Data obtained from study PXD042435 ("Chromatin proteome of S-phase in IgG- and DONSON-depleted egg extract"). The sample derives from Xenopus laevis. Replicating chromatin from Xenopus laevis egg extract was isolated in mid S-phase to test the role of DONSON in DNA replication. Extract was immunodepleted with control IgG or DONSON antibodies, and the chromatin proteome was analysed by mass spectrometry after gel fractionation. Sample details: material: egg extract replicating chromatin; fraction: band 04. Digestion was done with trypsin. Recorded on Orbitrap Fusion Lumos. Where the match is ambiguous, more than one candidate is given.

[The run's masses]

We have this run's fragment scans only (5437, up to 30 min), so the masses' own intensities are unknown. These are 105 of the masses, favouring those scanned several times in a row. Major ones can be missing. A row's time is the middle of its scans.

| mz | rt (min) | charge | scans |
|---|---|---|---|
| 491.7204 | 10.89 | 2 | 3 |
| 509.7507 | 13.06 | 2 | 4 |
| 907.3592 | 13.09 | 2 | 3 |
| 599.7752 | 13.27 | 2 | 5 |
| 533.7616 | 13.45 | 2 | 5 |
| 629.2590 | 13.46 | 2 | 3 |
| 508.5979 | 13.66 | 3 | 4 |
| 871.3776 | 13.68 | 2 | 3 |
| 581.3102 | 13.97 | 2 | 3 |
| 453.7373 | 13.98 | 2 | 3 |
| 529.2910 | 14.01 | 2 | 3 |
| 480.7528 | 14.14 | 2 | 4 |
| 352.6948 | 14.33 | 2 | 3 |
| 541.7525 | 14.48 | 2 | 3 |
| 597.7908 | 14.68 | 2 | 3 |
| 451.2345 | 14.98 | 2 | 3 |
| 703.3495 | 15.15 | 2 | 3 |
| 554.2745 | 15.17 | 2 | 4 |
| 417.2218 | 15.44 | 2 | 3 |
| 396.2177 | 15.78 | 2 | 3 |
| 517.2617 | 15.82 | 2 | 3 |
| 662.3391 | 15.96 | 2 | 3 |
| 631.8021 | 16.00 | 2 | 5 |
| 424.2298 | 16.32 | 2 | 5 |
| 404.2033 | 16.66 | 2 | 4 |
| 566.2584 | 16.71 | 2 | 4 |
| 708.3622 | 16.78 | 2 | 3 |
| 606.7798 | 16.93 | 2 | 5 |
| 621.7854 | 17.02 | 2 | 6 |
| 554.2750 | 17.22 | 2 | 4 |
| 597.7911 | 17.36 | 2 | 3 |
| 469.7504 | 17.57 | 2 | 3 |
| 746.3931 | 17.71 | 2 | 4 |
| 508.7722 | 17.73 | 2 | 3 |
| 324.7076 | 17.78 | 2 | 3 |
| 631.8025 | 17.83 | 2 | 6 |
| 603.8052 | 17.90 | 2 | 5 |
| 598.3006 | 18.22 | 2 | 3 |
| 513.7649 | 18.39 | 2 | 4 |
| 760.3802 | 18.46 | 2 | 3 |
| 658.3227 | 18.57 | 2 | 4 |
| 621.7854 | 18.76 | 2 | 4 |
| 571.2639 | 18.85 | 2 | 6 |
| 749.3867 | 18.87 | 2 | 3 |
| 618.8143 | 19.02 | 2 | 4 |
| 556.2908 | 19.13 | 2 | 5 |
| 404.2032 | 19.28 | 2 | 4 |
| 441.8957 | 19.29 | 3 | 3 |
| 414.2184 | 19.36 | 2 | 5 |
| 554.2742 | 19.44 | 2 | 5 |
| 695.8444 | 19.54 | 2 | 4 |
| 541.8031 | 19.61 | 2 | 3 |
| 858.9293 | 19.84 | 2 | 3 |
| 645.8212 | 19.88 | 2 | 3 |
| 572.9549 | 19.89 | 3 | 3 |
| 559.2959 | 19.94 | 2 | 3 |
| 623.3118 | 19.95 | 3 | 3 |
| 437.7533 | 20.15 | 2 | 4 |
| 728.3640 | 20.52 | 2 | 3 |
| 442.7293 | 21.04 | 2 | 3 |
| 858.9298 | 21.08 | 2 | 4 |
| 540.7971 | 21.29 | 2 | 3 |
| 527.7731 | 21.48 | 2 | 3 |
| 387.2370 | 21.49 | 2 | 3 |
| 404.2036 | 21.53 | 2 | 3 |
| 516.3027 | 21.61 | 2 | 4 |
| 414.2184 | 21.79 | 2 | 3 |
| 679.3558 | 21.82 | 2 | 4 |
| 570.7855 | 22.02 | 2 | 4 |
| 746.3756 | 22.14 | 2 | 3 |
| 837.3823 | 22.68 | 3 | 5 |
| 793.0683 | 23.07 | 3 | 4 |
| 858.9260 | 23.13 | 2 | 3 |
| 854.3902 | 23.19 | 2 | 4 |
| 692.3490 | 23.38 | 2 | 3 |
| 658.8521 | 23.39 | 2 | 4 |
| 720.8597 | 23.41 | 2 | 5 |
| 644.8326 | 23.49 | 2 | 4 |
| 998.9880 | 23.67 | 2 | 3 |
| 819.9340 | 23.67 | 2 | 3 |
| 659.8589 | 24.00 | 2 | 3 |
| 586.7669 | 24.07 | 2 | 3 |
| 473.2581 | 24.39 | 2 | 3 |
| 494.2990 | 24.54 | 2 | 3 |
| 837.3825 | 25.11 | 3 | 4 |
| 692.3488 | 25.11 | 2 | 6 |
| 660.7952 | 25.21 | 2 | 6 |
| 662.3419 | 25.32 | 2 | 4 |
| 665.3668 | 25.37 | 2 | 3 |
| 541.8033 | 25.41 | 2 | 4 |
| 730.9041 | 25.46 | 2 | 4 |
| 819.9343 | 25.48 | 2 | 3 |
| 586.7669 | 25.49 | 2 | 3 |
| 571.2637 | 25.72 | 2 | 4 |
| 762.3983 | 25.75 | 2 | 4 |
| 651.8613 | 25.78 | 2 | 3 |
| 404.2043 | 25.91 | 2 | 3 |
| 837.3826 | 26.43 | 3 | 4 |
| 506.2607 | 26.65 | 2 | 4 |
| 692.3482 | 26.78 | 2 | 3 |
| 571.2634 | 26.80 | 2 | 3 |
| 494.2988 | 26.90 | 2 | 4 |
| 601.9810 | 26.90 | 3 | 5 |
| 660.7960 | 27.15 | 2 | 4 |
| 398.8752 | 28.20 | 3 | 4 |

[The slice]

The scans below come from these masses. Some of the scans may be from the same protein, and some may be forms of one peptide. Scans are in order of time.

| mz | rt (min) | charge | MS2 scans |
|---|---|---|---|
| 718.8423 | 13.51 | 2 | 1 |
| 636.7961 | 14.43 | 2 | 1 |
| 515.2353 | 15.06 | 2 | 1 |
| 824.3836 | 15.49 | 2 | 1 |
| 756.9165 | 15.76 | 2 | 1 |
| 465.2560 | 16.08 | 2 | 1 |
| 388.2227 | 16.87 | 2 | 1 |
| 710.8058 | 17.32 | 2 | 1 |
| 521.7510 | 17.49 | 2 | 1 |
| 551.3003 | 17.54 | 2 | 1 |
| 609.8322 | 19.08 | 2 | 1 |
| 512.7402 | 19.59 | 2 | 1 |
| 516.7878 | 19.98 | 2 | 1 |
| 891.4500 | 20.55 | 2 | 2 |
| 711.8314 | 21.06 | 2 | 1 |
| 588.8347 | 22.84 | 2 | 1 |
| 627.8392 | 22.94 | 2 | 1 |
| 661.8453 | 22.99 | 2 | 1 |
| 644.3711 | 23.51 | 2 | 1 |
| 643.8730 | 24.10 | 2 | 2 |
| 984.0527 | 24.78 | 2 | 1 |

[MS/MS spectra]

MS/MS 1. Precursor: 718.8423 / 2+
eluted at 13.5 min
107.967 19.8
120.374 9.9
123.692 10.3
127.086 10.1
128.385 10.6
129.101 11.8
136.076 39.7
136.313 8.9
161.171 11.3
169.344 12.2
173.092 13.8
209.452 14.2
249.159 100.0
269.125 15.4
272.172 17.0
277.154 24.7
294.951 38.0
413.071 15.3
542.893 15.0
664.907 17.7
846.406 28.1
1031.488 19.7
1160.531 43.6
Assignment: YIENAQNSASSPR (0.90)
From: a variant or close relative of Nuclear pore complex protein Nup153 (ranbp2.L, A0A8J1MB46)
Fragment matches:
249.159  a2
1160.531  y11
136.076  imm Y
846.406  y8
277.154  b2
1031.488  y10
272.172  y2

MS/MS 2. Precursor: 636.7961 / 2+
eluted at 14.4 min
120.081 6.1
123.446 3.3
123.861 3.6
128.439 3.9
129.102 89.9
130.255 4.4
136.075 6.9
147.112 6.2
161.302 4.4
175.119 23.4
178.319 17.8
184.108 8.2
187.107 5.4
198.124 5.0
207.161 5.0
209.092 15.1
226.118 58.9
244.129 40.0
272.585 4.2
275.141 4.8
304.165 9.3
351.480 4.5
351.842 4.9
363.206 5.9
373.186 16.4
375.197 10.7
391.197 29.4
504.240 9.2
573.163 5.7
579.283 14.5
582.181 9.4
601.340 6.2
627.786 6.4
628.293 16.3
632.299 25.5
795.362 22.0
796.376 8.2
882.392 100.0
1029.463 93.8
Assignment: DKFSYQEAER (0.99)
From: Bifunctional 3'-5' exonuclease/ATP-dependent helicase WRN (wrn, O93530)
Fragment matches:
882.392  y7
1029.463  y8
226.118  b2-H2O
244.129  b2
391.197  b3
632.299  y5
175.119  y1
795.362  y6
373.186  b3-H2O
579.283  y9²⁺
375.197  y3
504.240  y4
136.075  imm Y
627.786  p-H2O²⁺
120.081  imm F
363.206  a3

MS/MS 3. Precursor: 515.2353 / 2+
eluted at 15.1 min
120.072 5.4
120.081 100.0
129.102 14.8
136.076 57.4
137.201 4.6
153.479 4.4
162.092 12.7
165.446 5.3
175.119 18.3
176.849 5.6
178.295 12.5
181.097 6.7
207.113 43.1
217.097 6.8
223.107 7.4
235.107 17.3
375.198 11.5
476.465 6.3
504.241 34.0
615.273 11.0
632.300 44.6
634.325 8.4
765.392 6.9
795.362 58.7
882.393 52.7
Against scan 2, this peptide measures about 243.12 Da lighter. The peaks in common include that scan's y1, y3, y4, y5, y6 and y7.
Assignment: FSYQEAER (0.99)
From: Bifunctional 3'-5' exonuclease/ATP-dependent helicase WRN (wrn, O93530)
Fragment matches:
120.081  imm F
795.362  y6
136.076  imm Y
882.393  y7
632.300  y5
207.113  a2
504.241  y4
175.119  y1
235.107  b2
375.198  y3
615.273  y5-NH3
217.097  b2-H2O

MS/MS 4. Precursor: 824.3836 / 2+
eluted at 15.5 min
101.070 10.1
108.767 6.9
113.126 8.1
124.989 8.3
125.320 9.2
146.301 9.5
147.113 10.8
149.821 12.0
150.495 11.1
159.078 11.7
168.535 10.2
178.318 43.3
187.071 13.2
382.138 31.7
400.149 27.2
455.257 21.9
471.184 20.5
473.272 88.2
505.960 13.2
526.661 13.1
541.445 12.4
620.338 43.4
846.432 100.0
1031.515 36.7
Assignment: EGSSGAQGQPEFPTQK (0.90)
From: Bifunctional 3'-5' exonuclease/ATP-dependent helicase WRN (wrn, O93530)
Fragment matches:
846.432  y7
473.272  y4
620.338  y5
1031.515  y9
400.149  b5-H2O
455.257  y4-H2O
471.184  b6-H2O
187.071  b2
159.078  a2
147.113  y1
101.070  imm Q

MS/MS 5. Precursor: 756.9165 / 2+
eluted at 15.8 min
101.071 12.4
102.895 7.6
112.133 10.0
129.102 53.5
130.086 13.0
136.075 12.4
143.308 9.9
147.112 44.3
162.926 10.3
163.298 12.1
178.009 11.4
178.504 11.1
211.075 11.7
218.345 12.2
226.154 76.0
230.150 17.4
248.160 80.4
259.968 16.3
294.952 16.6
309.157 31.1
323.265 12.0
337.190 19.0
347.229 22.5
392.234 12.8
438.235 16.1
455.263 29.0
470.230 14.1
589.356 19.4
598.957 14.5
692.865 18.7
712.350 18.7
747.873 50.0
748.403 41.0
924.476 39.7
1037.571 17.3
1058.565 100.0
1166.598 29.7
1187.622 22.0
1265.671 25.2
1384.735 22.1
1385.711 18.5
Assignment: KPTQPATAELEVTK (0.99)
From: Bifunctional 3'-5' exonuclease/ATP-dependent helicase WRN (wrn, O93530)
Fragment matches:
1058.565  y10
248.160  y2
226.154  b2
129.102  y1-H2O
147.112  y1
748.403  p-NH3²⁺
924.476  b9
1166.598  b11
455.263  b4
1265.671  b12
347.229  y3
1384.735  y13
589.356  y5
692.865  y13²⁺
230.150  y2-H2O
1037.571  b10
438.235  b4-NH3
130.086  y1-NH3
101.071  imm Q

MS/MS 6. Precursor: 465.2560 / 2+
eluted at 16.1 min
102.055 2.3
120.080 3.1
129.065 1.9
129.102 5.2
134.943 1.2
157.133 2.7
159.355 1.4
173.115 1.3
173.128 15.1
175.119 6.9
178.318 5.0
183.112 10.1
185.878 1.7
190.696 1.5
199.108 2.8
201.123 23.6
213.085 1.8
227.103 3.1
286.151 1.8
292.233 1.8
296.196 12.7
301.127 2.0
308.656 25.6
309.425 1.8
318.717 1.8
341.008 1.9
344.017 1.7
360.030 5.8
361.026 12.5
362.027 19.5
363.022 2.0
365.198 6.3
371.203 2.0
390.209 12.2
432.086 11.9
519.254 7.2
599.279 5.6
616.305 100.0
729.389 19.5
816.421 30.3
Assignment: ISLPESQR (0.98)
From: Bifunctional 3'-5' exonuclease/ATP-dependent helicase WRN (wrn, O93530)
Fragment matches:
616.305  y5
816.421  y7
308.656  y5²⁺
201.123  b2
729.389  y6
173.128  a2
296.196  b3-H2O
390.209  y3
183.112  b2-H2O
519.254  y4
175.119  y1
365.198  y6²⁺
599.279  y5-NH3
227.103  int. PE
199.108  int. PE-CO
102.055  imm E
286.151  y2-NH3

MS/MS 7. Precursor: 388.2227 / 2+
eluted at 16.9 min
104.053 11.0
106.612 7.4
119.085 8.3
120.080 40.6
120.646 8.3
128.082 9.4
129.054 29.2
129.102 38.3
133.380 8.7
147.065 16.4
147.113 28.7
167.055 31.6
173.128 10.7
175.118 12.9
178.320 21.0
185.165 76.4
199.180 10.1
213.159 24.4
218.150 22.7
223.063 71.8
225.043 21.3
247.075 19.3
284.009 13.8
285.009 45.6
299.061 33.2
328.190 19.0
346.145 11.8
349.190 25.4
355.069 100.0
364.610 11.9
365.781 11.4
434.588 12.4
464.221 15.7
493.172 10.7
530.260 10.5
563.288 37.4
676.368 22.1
Assignment: VLVDMAK (0.85); or VLDMVAK (0.15)
Different peptides fit this precursor.
From: Bifunctional 3'-5' exonuclease/ATP-dependent helicase WRN (wrn, O93530)
Fragment matches, assuming the first:
185.165  a2
129.102  y1-H2O
563.288  y5
147.113  y1
349.190  y3
213.159  b2
218.150  y2
676.368  y6
464.221  y4
346.145  int. VDM
104.053  imm M

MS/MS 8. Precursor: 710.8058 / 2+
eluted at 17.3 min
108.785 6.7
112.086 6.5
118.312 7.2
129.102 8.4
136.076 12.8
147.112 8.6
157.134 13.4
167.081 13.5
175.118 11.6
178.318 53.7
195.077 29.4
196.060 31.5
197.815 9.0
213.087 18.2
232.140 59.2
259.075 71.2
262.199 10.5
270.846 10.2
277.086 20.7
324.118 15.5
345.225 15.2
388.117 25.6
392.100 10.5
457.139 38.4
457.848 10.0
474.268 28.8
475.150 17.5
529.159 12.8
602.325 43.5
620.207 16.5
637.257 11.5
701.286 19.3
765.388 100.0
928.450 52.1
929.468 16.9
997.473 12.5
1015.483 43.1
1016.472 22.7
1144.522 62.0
Assignment: EM[+15.9949]ESYYQEIGR (0.99)
From: Bifunctional 3'-5' exonuclease/ATP-dependent helicase WRN (wrn, O93530)
Fragment matches:
765.388  y6
259.075  b2-H2O
1144.522  y9
232.140  y2
928.450  y7
602.325  y5
1015.483  y8
474.268  y4
388.117  b3-H2O
277.086  b2
213.087  b2-CH4SO
475.150  b4-H2O
345.225  y3
136.076  imm Y
997.473  y8-H2O
175.118  y1
112.086  imm R-NH3

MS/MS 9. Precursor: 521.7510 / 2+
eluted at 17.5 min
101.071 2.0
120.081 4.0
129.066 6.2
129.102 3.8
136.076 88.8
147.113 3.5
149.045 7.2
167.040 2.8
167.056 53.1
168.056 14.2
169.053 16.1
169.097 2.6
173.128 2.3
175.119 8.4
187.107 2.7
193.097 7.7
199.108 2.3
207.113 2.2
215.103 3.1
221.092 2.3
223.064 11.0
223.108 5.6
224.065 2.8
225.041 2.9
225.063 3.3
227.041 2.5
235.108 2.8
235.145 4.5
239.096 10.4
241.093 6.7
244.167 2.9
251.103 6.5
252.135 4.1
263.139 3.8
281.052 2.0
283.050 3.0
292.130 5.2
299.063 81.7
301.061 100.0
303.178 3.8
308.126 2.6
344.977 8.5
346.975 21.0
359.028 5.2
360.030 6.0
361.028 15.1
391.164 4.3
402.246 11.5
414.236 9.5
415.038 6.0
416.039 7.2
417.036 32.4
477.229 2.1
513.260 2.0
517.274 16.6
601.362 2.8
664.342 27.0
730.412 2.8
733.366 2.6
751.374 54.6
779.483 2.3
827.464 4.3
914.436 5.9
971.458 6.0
Assignment: AGYSFDVQR (0.99)
From: Bifunctional 3'-5' exonuclease/ATP-dependent helicase WRN (wrn, O93530)
Fragment matches:
136.076  imm Y
751.374  y6
664.342  y5
517.274  y4
402.246  y3
175.119  y1
129.066  b2
971.458  y8
914.436  y7
292.130  b3
120.081  imm F
303.178  y2
733.366  y6-H2O
308.126  int. GYS
477.229  y8-H2O²⁺
101.071  a2

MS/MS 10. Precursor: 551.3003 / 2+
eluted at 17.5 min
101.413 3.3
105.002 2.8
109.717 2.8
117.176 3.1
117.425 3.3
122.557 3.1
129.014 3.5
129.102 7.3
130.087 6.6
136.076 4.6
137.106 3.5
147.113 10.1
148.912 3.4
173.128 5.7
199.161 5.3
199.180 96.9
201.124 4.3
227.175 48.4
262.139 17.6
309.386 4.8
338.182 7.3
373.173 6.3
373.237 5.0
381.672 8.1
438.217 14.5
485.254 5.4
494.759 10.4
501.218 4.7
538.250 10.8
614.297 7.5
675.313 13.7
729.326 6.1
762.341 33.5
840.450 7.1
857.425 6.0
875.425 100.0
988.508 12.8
Assignment: IILSHFEDK (0.99)
From: Bifunctional 3'-5' exonuclease/ATP-dependent helicase WRN (wrn, O93530)
Fragment matches:
875.425  y7
199.180  a2
227.175  b2
762.341  y6
262.139  y2
438.217  y7²⁺
675.313  y5
988.508  y8
538.250  y4
494.759  y8²⁺
147.113  y1
381.672  y6²⁺
129.102  y1-H2O
338.182  int. LSH
130.087  y1-NH3
373.173  y3-H2O
173.128  int. LS-CO
485.254  int. LSHF
201.124  int. LS

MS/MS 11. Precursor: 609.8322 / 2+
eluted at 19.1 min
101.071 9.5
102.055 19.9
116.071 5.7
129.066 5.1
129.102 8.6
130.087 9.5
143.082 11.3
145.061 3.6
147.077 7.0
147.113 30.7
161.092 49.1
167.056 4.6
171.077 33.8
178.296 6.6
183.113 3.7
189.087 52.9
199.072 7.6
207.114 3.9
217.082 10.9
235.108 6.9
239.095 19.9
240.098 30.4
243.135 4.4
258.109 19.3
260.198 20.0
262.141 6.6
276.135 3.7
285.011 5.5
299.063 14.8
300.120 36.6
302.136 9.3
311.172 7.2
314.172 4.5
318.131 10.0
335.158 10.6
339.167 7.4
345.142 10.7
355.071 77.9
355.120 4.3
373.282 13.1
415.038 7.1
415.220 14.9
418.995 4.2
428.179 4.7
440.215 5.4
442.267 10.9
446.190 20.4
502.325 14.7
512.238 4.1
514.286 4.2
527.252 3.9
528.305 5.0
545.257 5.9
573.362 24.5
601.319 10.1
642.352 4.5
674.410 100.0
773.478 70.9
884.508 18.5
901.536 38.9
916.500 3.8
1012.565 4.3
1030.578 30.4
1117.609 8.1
Assignment: TSEQVTAELIK (0.99)
From: Bifunctional 3'-5' exonuclease/ATP-dependent helicase WRN (wrn, O93530)
Fragment matches:
674.410  y6
773.478  y7
189.087  b2
161.092  a2
901.536  y8
300.120  b3-H2O
171.077  b2-H2O
147.113  y1
1030.578  y9
240.098  int. EQ-H2O
573.362  y5
446.190  b4
260.198  y2
102.055  imm E
258.109  int. EQ
884.508  y8-NH3
415.220  int. TAEL
502.325  y4
373.282  y3
442.267  y8-H2O²⁺
217.082  int. SE
345.142  int. SEQ
601.319  p-NH3²⁺
318.131  b3
101.071  imm Q
130.087  y1-NH3
302.136  int. TAE
129.102  y1-H2O
1117.609  y10
199.072  int. SE-H2O
545.257  b5
428.179  b4-H2O
314.172  int. AEL
243.135  int. EL
1012.565  y9-H2O
527.252  b5-H2O

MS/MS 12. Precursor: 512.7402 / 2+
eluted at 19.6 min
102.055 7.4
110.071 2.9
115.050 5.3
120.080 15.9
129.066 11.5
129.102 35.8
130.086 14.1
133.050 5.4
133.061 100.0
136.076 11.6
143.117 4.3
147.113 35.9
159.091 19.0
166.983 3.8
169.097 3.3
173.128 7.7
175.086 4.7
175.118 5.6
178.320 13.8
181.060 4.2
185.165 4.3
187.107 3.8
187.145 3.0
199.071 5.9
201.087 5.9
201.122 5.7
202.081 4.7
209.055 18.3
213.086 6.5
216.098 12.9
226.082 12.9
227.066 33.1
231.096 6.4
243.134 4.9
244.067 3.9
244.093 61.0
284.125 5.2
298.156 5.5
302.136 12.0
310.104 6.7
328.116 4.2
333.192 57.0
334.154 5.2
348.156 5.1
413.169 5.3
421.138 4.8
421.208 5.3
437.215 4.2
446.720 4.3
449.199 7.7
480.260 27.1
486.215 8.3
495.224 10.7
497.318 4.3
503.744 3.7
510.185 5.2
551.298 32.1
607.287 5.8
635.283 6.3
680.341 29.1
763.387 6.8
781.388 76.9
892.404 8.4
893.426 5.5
Assignment: DQTEAFWK (0.99)
From: Bifunctional 3'-5' exonuclease/ATP-dependent helicase WRN (wrn, O93530)
Fragment matches:
781.388  y6
244.093  b2
333.192  y2
147.113  y1
129.102  y1-H2O
227.066  b2-NH3
551.298  y4
680.341  y5
480.260  y3
159.091  imm W
120.080  imm F
130.086  y1-NH3
226.082  b2-H2O
216.098  a2
302.136  int. TEA
449.199  int. TEAF
102.055  imm E
213.086  int. TE-H2O
231.096  int. TE
201.087  int. EA
284.125  int. TEA-H2O
334.154  int. FW
348.156  int. EAF
328.116  b3-NH3

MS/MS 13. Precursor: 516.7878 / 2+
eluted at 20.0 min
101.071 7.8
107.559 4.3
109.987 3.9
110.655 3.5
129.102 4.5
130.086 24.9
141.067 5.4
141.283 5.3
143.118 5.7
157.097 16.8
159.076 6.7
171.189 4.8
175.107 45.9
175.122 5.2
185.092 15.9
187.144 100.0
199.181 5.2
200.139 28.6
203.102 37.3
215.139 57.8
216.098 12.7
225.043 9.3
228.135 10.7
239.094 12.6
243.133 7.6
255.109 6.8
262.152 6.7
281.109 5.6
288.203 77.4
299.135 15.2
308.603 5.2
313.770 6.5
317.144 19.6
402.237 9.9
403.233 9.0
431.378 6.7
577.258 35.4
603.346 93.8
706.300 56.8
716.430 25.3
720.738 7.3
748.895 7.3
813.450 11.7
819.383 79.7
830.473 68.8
Assignment: TTNISIDLR (0.99)
From: Bifunctional 3'-5' exonuclease/ATP-dependent helicase WRN (wrn, O93530)
Fragment matches:
603.346  y5
288.203  y2
830.473  y7
175.107  a2
203.102  b2
200.139  int. NI-CO
716.430  y6
317.144  b3
185.092  b2-H2O
299.135  b3-H2O
216.098  int. TN
813.450  y7-NH3
228.135  int. NI
403.233  y3

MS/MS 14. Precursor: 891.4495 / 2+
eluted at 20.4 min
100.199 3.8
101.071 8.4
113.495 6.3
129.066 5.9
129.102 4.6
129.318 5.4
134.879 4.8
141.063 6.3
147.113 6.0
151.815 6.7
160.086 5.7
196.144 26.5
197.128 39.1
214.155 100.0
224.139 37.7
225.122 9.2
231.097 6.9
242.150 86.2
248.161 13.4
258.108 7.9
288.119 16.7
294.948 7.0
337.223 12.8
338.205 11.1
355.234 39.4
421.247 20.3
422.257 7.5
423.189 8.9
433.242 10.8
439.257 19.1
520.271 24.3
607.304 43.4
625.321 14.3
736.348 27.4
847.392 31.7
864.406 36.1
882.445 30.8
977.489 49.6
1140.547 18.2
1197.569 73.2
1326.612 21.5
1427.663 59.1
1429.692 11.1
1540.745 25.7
Assignment: QLITEGYLQESSGQTK (0.99)
From: Bifunctional 3'-5' exonuclease/ATP-dependent helicase WRN (wrn, O93530)
Fragment matches:
214.155  a2
242.150  b2
1197.569  y11
1427.663  y13
977.489  y9
607.304  y6
355.234  b3
224.139  b2-H2O
864.406  y8
882.445  p-H2O²⁺
736.348  y7
1540.745  y14
520.271  y5
1326.612  y12
439.257  b4-NH3
1140.547  y10
288.119  int. TEG
625.321  b6-NH3
248.161  y2
337.223  b3-H2O
338.205  b3-NH3
433.242  y4
225.122  b2-NH3
101.071  a1
258.108  int. QE
231.097  int. TE
147.113  y1
129.102  y1-H2O

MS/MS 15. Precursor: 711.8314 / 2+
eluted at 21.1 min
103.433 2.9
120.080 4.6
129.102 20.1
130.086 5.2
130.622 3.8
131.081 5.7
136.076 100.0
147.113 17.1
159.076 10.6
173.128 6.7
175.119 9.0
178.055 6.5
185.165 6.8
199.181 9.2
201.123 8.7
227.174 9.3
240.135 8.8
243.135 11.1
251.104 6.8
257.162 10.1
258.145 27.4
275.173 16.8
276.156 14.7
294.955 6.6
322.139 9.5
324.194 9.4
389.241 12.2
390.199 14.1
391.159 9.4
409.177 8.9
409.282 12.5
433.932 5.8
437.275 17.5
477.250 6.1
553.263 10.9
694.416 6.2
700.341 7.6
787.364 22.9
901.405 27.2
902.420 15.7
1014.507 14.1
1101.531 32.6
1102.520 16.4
Assignment: TGYSLNSFYDQK (0.99)
From: Nuclear pore complex protein Nup153 (ranbp2.L, A0A8J1MB46)
Fragment matches:
136.076  imm Y
1101.531  y9
258.145  y2-NH3
901.405  y7
787.364  y6
129.102  y1-H2O
147.113  y1
275.173  y2
1014.507  y8
390.199  y3
553.263  y4
159.076  b2
257.162  y2-H2O
322.139  b3
391.159  b4-H2O
409.177  b4
201.123  int. SL
700.341  y5
251.104  int. YS
173.128  int. SL-CO
131.081  a2
130.086  y1-NH3
120.080  imm F

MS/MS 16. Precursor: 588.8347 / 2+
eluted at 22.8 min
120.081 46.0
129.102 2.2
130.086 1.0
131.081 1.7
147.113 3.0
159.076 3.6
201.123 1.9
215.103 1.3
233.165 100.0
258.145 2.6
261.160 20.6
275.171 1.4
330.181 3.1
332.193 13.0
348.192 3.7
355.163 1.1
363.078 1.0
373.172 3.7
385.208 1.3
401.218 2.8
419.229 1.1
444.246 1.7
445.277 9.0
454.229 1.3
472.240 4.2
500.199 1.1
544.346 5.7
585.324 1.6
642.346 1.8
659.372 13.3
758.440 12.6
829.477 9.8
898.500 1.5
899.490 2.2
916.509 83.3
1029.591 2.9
Assignment: FISAVDVLGQK (0.99)
From: Bifunctional 3'-5' exonuclease/ATP-dependent helicase WRN (wrn, O93530)
Fragment matches:
233.165  a2
916.509  y9
120.081  imm F
261.160  b2
659.372  y6
332.193  y3
758.440  y7
829.477  y8
445.277  y4
544.346  y5
348.192  b3
373.172  int. SAVD
159.076  int. SA
330.181  b3-H2O
147.113  y1
1029.591  y10
401.218  b4-H2O
258.145  y2-NH3
899.490  y9-NH3
129.102  y1-H2O
201.123  int. IS
642.346  y6-NH3
131.081  int. SA-CO
898.500  y9-H2O
275.171  y2
385.208  int. AVDV
215.103  int. VD
419.229  b4
130.086  y1-NH3

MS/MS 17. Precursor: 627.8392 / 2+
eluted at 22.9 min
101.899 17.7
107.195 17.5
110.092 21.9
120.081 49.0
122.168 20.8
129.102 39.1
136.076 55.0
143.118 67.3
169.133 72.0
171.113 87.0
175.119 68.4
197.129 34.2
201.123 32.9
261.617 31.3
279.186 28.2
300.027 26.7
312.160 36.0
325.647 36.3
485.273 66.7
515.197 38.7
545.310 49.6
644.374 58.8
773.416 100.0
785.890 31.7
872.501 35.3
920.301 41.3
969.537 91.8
Assignment: GLDPVEVLQER (0.99)
From: transcription activator BRG1 isoform X1 (smarca4.L, A0A8J0TYK0)
Fragment matches:
773.416  y6
969.537  y8
171.113  b2
169.133  int. PV-CO
175.119  y1
143.118  a2
485.273  y8²⁺
644.374  y5
545.310  y4
197.129  int. PV

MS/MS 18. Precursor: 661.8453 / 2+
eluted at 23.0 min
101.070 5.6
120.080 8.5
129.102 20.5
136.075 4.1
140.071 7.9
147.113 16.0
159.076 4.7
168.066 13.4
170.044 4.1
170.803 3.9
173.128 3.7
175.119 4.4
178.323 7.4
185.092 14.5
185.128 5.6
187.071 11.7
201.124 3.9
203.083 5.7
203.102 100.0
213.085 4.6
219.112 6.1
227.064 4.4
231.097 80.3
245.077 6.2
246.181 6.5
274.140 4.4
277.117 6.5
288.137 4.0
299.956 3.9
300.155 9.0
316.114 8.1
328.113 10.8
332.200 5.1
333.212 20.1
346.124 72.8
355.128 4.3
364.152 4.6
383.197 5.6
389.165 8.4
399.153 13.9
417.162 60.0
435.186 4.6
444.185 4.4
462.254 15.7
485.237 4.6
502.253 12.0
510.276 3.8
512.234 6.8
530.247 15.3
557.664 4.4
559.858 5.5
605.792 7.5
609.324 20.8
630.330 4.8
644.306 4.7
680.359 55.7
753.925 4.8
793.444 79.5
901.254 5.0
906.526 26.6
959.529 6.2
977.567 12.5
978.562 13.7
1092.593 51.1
Assignment: TEDAIIAFESVK (0.99)
From: Nuclear pore complex protein Nup153 (ranbp2.L, A0A8J1MB46)
Fragment matches:
203.102  a2
231.097  b2
793.444  y7
346.124  b3
417.162  b4
680.359  y6
1092.593  y10
906.526  y8
609.324  y5
129.102  y1-H2O
333.212  y3
147.113  y1
462.254  y4
530.247  b5
399.153  b4-H2O
978.562  y9 iso1
977.567  y9
502.253  a5
187.071  int. DA
328.113  b3-H2O
300.155  int. DAI
120.080  imm F
389.165  a4
316.114  int. EDA
512.234  b5-H2O
246.181  y2
277.117  int. FE
245.077  int. ED
219.112  int. AF
185.128  int. AI
159.076  int. DA-CO
364.152  int. FES
213.085  b2-H2O
435.186  int. AFES
227.064  int. ED-H2O

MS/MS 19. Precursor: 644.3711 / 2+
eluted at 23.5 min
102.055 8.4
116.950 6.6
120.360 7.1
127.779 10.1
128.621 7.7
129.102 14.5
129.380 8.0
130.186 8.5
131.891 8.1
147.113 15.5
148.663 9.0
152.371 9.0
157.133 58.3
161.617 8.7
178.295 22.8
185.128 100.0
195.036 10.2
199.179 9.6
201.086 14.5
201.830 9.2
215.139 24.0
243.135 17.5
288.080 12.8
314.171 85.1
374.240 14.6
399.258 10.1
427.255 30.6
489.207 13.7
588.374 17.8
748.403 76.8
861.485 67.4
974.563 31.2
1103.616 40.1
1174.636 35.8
Assignment: IAELIC[+57.0215]TLNIK (0.99)
From: Nuclear pore complex protein Nup153 (ranbp2.L, A0A8J1MB46)
Fragment matches:
185.128  b2
314.171  b3
748.403  y6
861.485  y7
157.133  a2
1103.616  y9
974.563  y8
427.255  b4
215.139  int. TL
588.374  y5
243.135  int. EL
147.113  y1
374.240  y3
129.102  y1-H2O
201.086  int. AE
399.258  a4
102.055  imm E

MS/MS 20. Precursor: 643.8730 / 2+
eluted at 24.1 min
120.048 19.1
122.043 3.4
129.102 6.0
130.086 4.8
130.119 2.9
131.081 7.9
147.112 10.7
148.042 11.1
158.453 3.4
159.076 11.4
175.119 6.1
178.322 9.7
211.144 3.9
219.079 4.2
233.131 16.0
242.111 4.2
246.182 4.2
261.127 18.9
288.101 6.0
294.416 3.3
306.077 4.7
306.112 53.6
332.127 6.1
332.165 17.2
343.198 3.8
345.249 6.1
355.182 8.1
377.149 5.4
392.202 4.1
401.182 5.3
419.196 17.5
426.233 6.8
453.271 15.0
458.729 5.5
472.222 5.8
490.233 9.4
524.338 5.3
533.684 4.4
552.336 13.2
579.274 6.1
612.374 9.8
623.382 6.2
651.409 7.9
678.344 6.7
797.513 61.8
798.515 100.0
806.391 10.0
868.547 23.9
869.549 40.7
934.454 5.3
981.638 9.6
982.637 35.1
Assignment: SAM[+15.9949]LAPLLEVVK (0.99)
From: Bifunctional 3'-5' exonuclease/ATP-dependent helicase WRN (wrn, O93530)
Fragment matches:
797.513  y7
306.112  b3
868.547  y8
419.196  b4
332.165  int. AM[+15.9949]L
453.271  int. PLLE
552.336  int. PLLEV
159.076  b2
147.112  y1
981.638  y9
490.233  b5
651.409  int. PLLEVV
131.081  a2
426.233  b5-CH4SO
345.249  y3
288.101  b3-H2O
129.102  y1-H2O
472.222  b5-H2O
401.182  b4-H2O
130.086  y1-NH3
242.111  b3-CH4SO
246.182  y2

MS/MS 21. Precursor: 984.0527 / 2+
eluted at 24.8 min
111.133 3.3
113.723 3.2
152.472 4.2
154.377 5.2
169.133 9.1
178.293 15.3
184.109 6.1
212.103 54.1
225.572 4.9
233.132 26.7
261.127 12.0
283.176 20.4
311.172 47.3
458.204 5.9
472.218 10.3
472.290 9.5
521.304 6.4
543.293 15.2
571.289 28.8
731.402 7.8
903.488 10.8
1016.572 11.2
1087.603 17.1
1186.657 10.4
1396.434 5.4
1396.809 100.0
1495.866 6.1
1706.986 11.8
Assignment: M[+15.9949]LPNVPIVALTATASPSIR (0.99)
From: Bifunctional 3'-5' exonuclease/ATP-dependent helicase WRN (wrn, O93530)
Fragment matches:
1396.809  y14
212.103  int. PN
311.172  int. PNV
571.289  b5
233.132  a2
1087.603  y11
543.293  a5
261.127  b2
1706.986  y17
1016.572  y10
903.488  y9
1186.657  y12
472.218  b4
472.290  y4
731.402  y7
521.304  int. PNVPI
184.109  int. PN-CO
1495.866  y15

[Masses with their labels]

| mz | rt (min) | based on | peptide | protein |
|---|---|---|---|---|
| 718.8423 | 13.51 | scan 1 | YIENAQNSASSPR | a variant or close relative of ranbp2.L |
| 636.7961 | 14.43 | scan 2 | DKFSYQEAER | wrn |
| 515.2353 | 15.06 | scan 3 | FSYQEAER | wrn |
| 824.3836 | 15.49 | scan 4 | EGSSGAQGQPEFPTQK | wrn |
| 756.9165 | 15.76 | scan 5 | KPTQPATAELEVTK | wrn |
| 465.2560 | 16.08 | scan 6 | ISLPESQR | wrn |
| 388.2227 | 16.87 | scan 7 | VLVDMAK | wrn |
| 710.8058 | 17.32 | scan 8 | EM[+15.9949]ESYYQEIGR | wrn |
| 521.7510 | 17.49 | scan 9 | AGYSFDVQR | wrn |
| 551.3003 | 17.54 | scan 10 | IILSHFEDK | wrn |
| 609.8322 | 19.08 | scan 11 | TSEQVTAELIK | wrn |
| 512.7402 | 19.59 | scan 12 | DQTEAFWK | wrn |
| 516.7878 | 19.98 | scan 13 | TTNISIDLR | wrn |
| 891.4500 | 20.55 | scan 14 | QLITEGYLQESSGQTK | wrn |
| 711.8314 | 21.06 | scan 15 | TGYSLNSFYDQK | ranbp2.L |
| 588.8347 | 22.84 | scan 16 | FISAVDVLGQK | wrn |
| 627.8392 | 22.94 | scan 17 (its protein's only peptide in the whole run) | GLDPVEVLQER | smarca4.L (rests on one peptide) |
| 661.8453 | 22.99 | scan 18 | TEDAIIAFESVK | ranbp2.L |
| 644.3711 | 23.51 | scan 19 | IAELIC[+57.0215]TLNIK | ranbp2.L |
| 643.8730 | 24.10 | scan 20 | SAM[+15.9949]LAPLLEVVK | wrn |
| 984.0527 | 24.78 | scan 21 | M[+15.9949]LPNVPIVALTATASPSIR | wrn |

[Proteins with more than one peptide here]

- Scans 1, 15, 18 and 19: 4 peptides of Nuclear pore complex protein Nup153 (ranbp2.L, A0A8J1MB46) or of its close relatives.
- Scans 2, 3, 4, 5, 6, 7, 8, 9, 10, 11, 12, 13, 14, 16, 20 and 21: 16 peptides of Bifunctional 3'-5' exonuclease/ATP-dependent helicase WRN (wrn, O93530). These scans cover residues 634-652, 684-692, 719-729, 787-797, 855-863, 909-919, 952-959, 964-979, 1056-1065, 1131-1137, 1157-1168, 1201-1208, 1245-1253, 1306-1321 and 1353-1366 of its 1436 residues.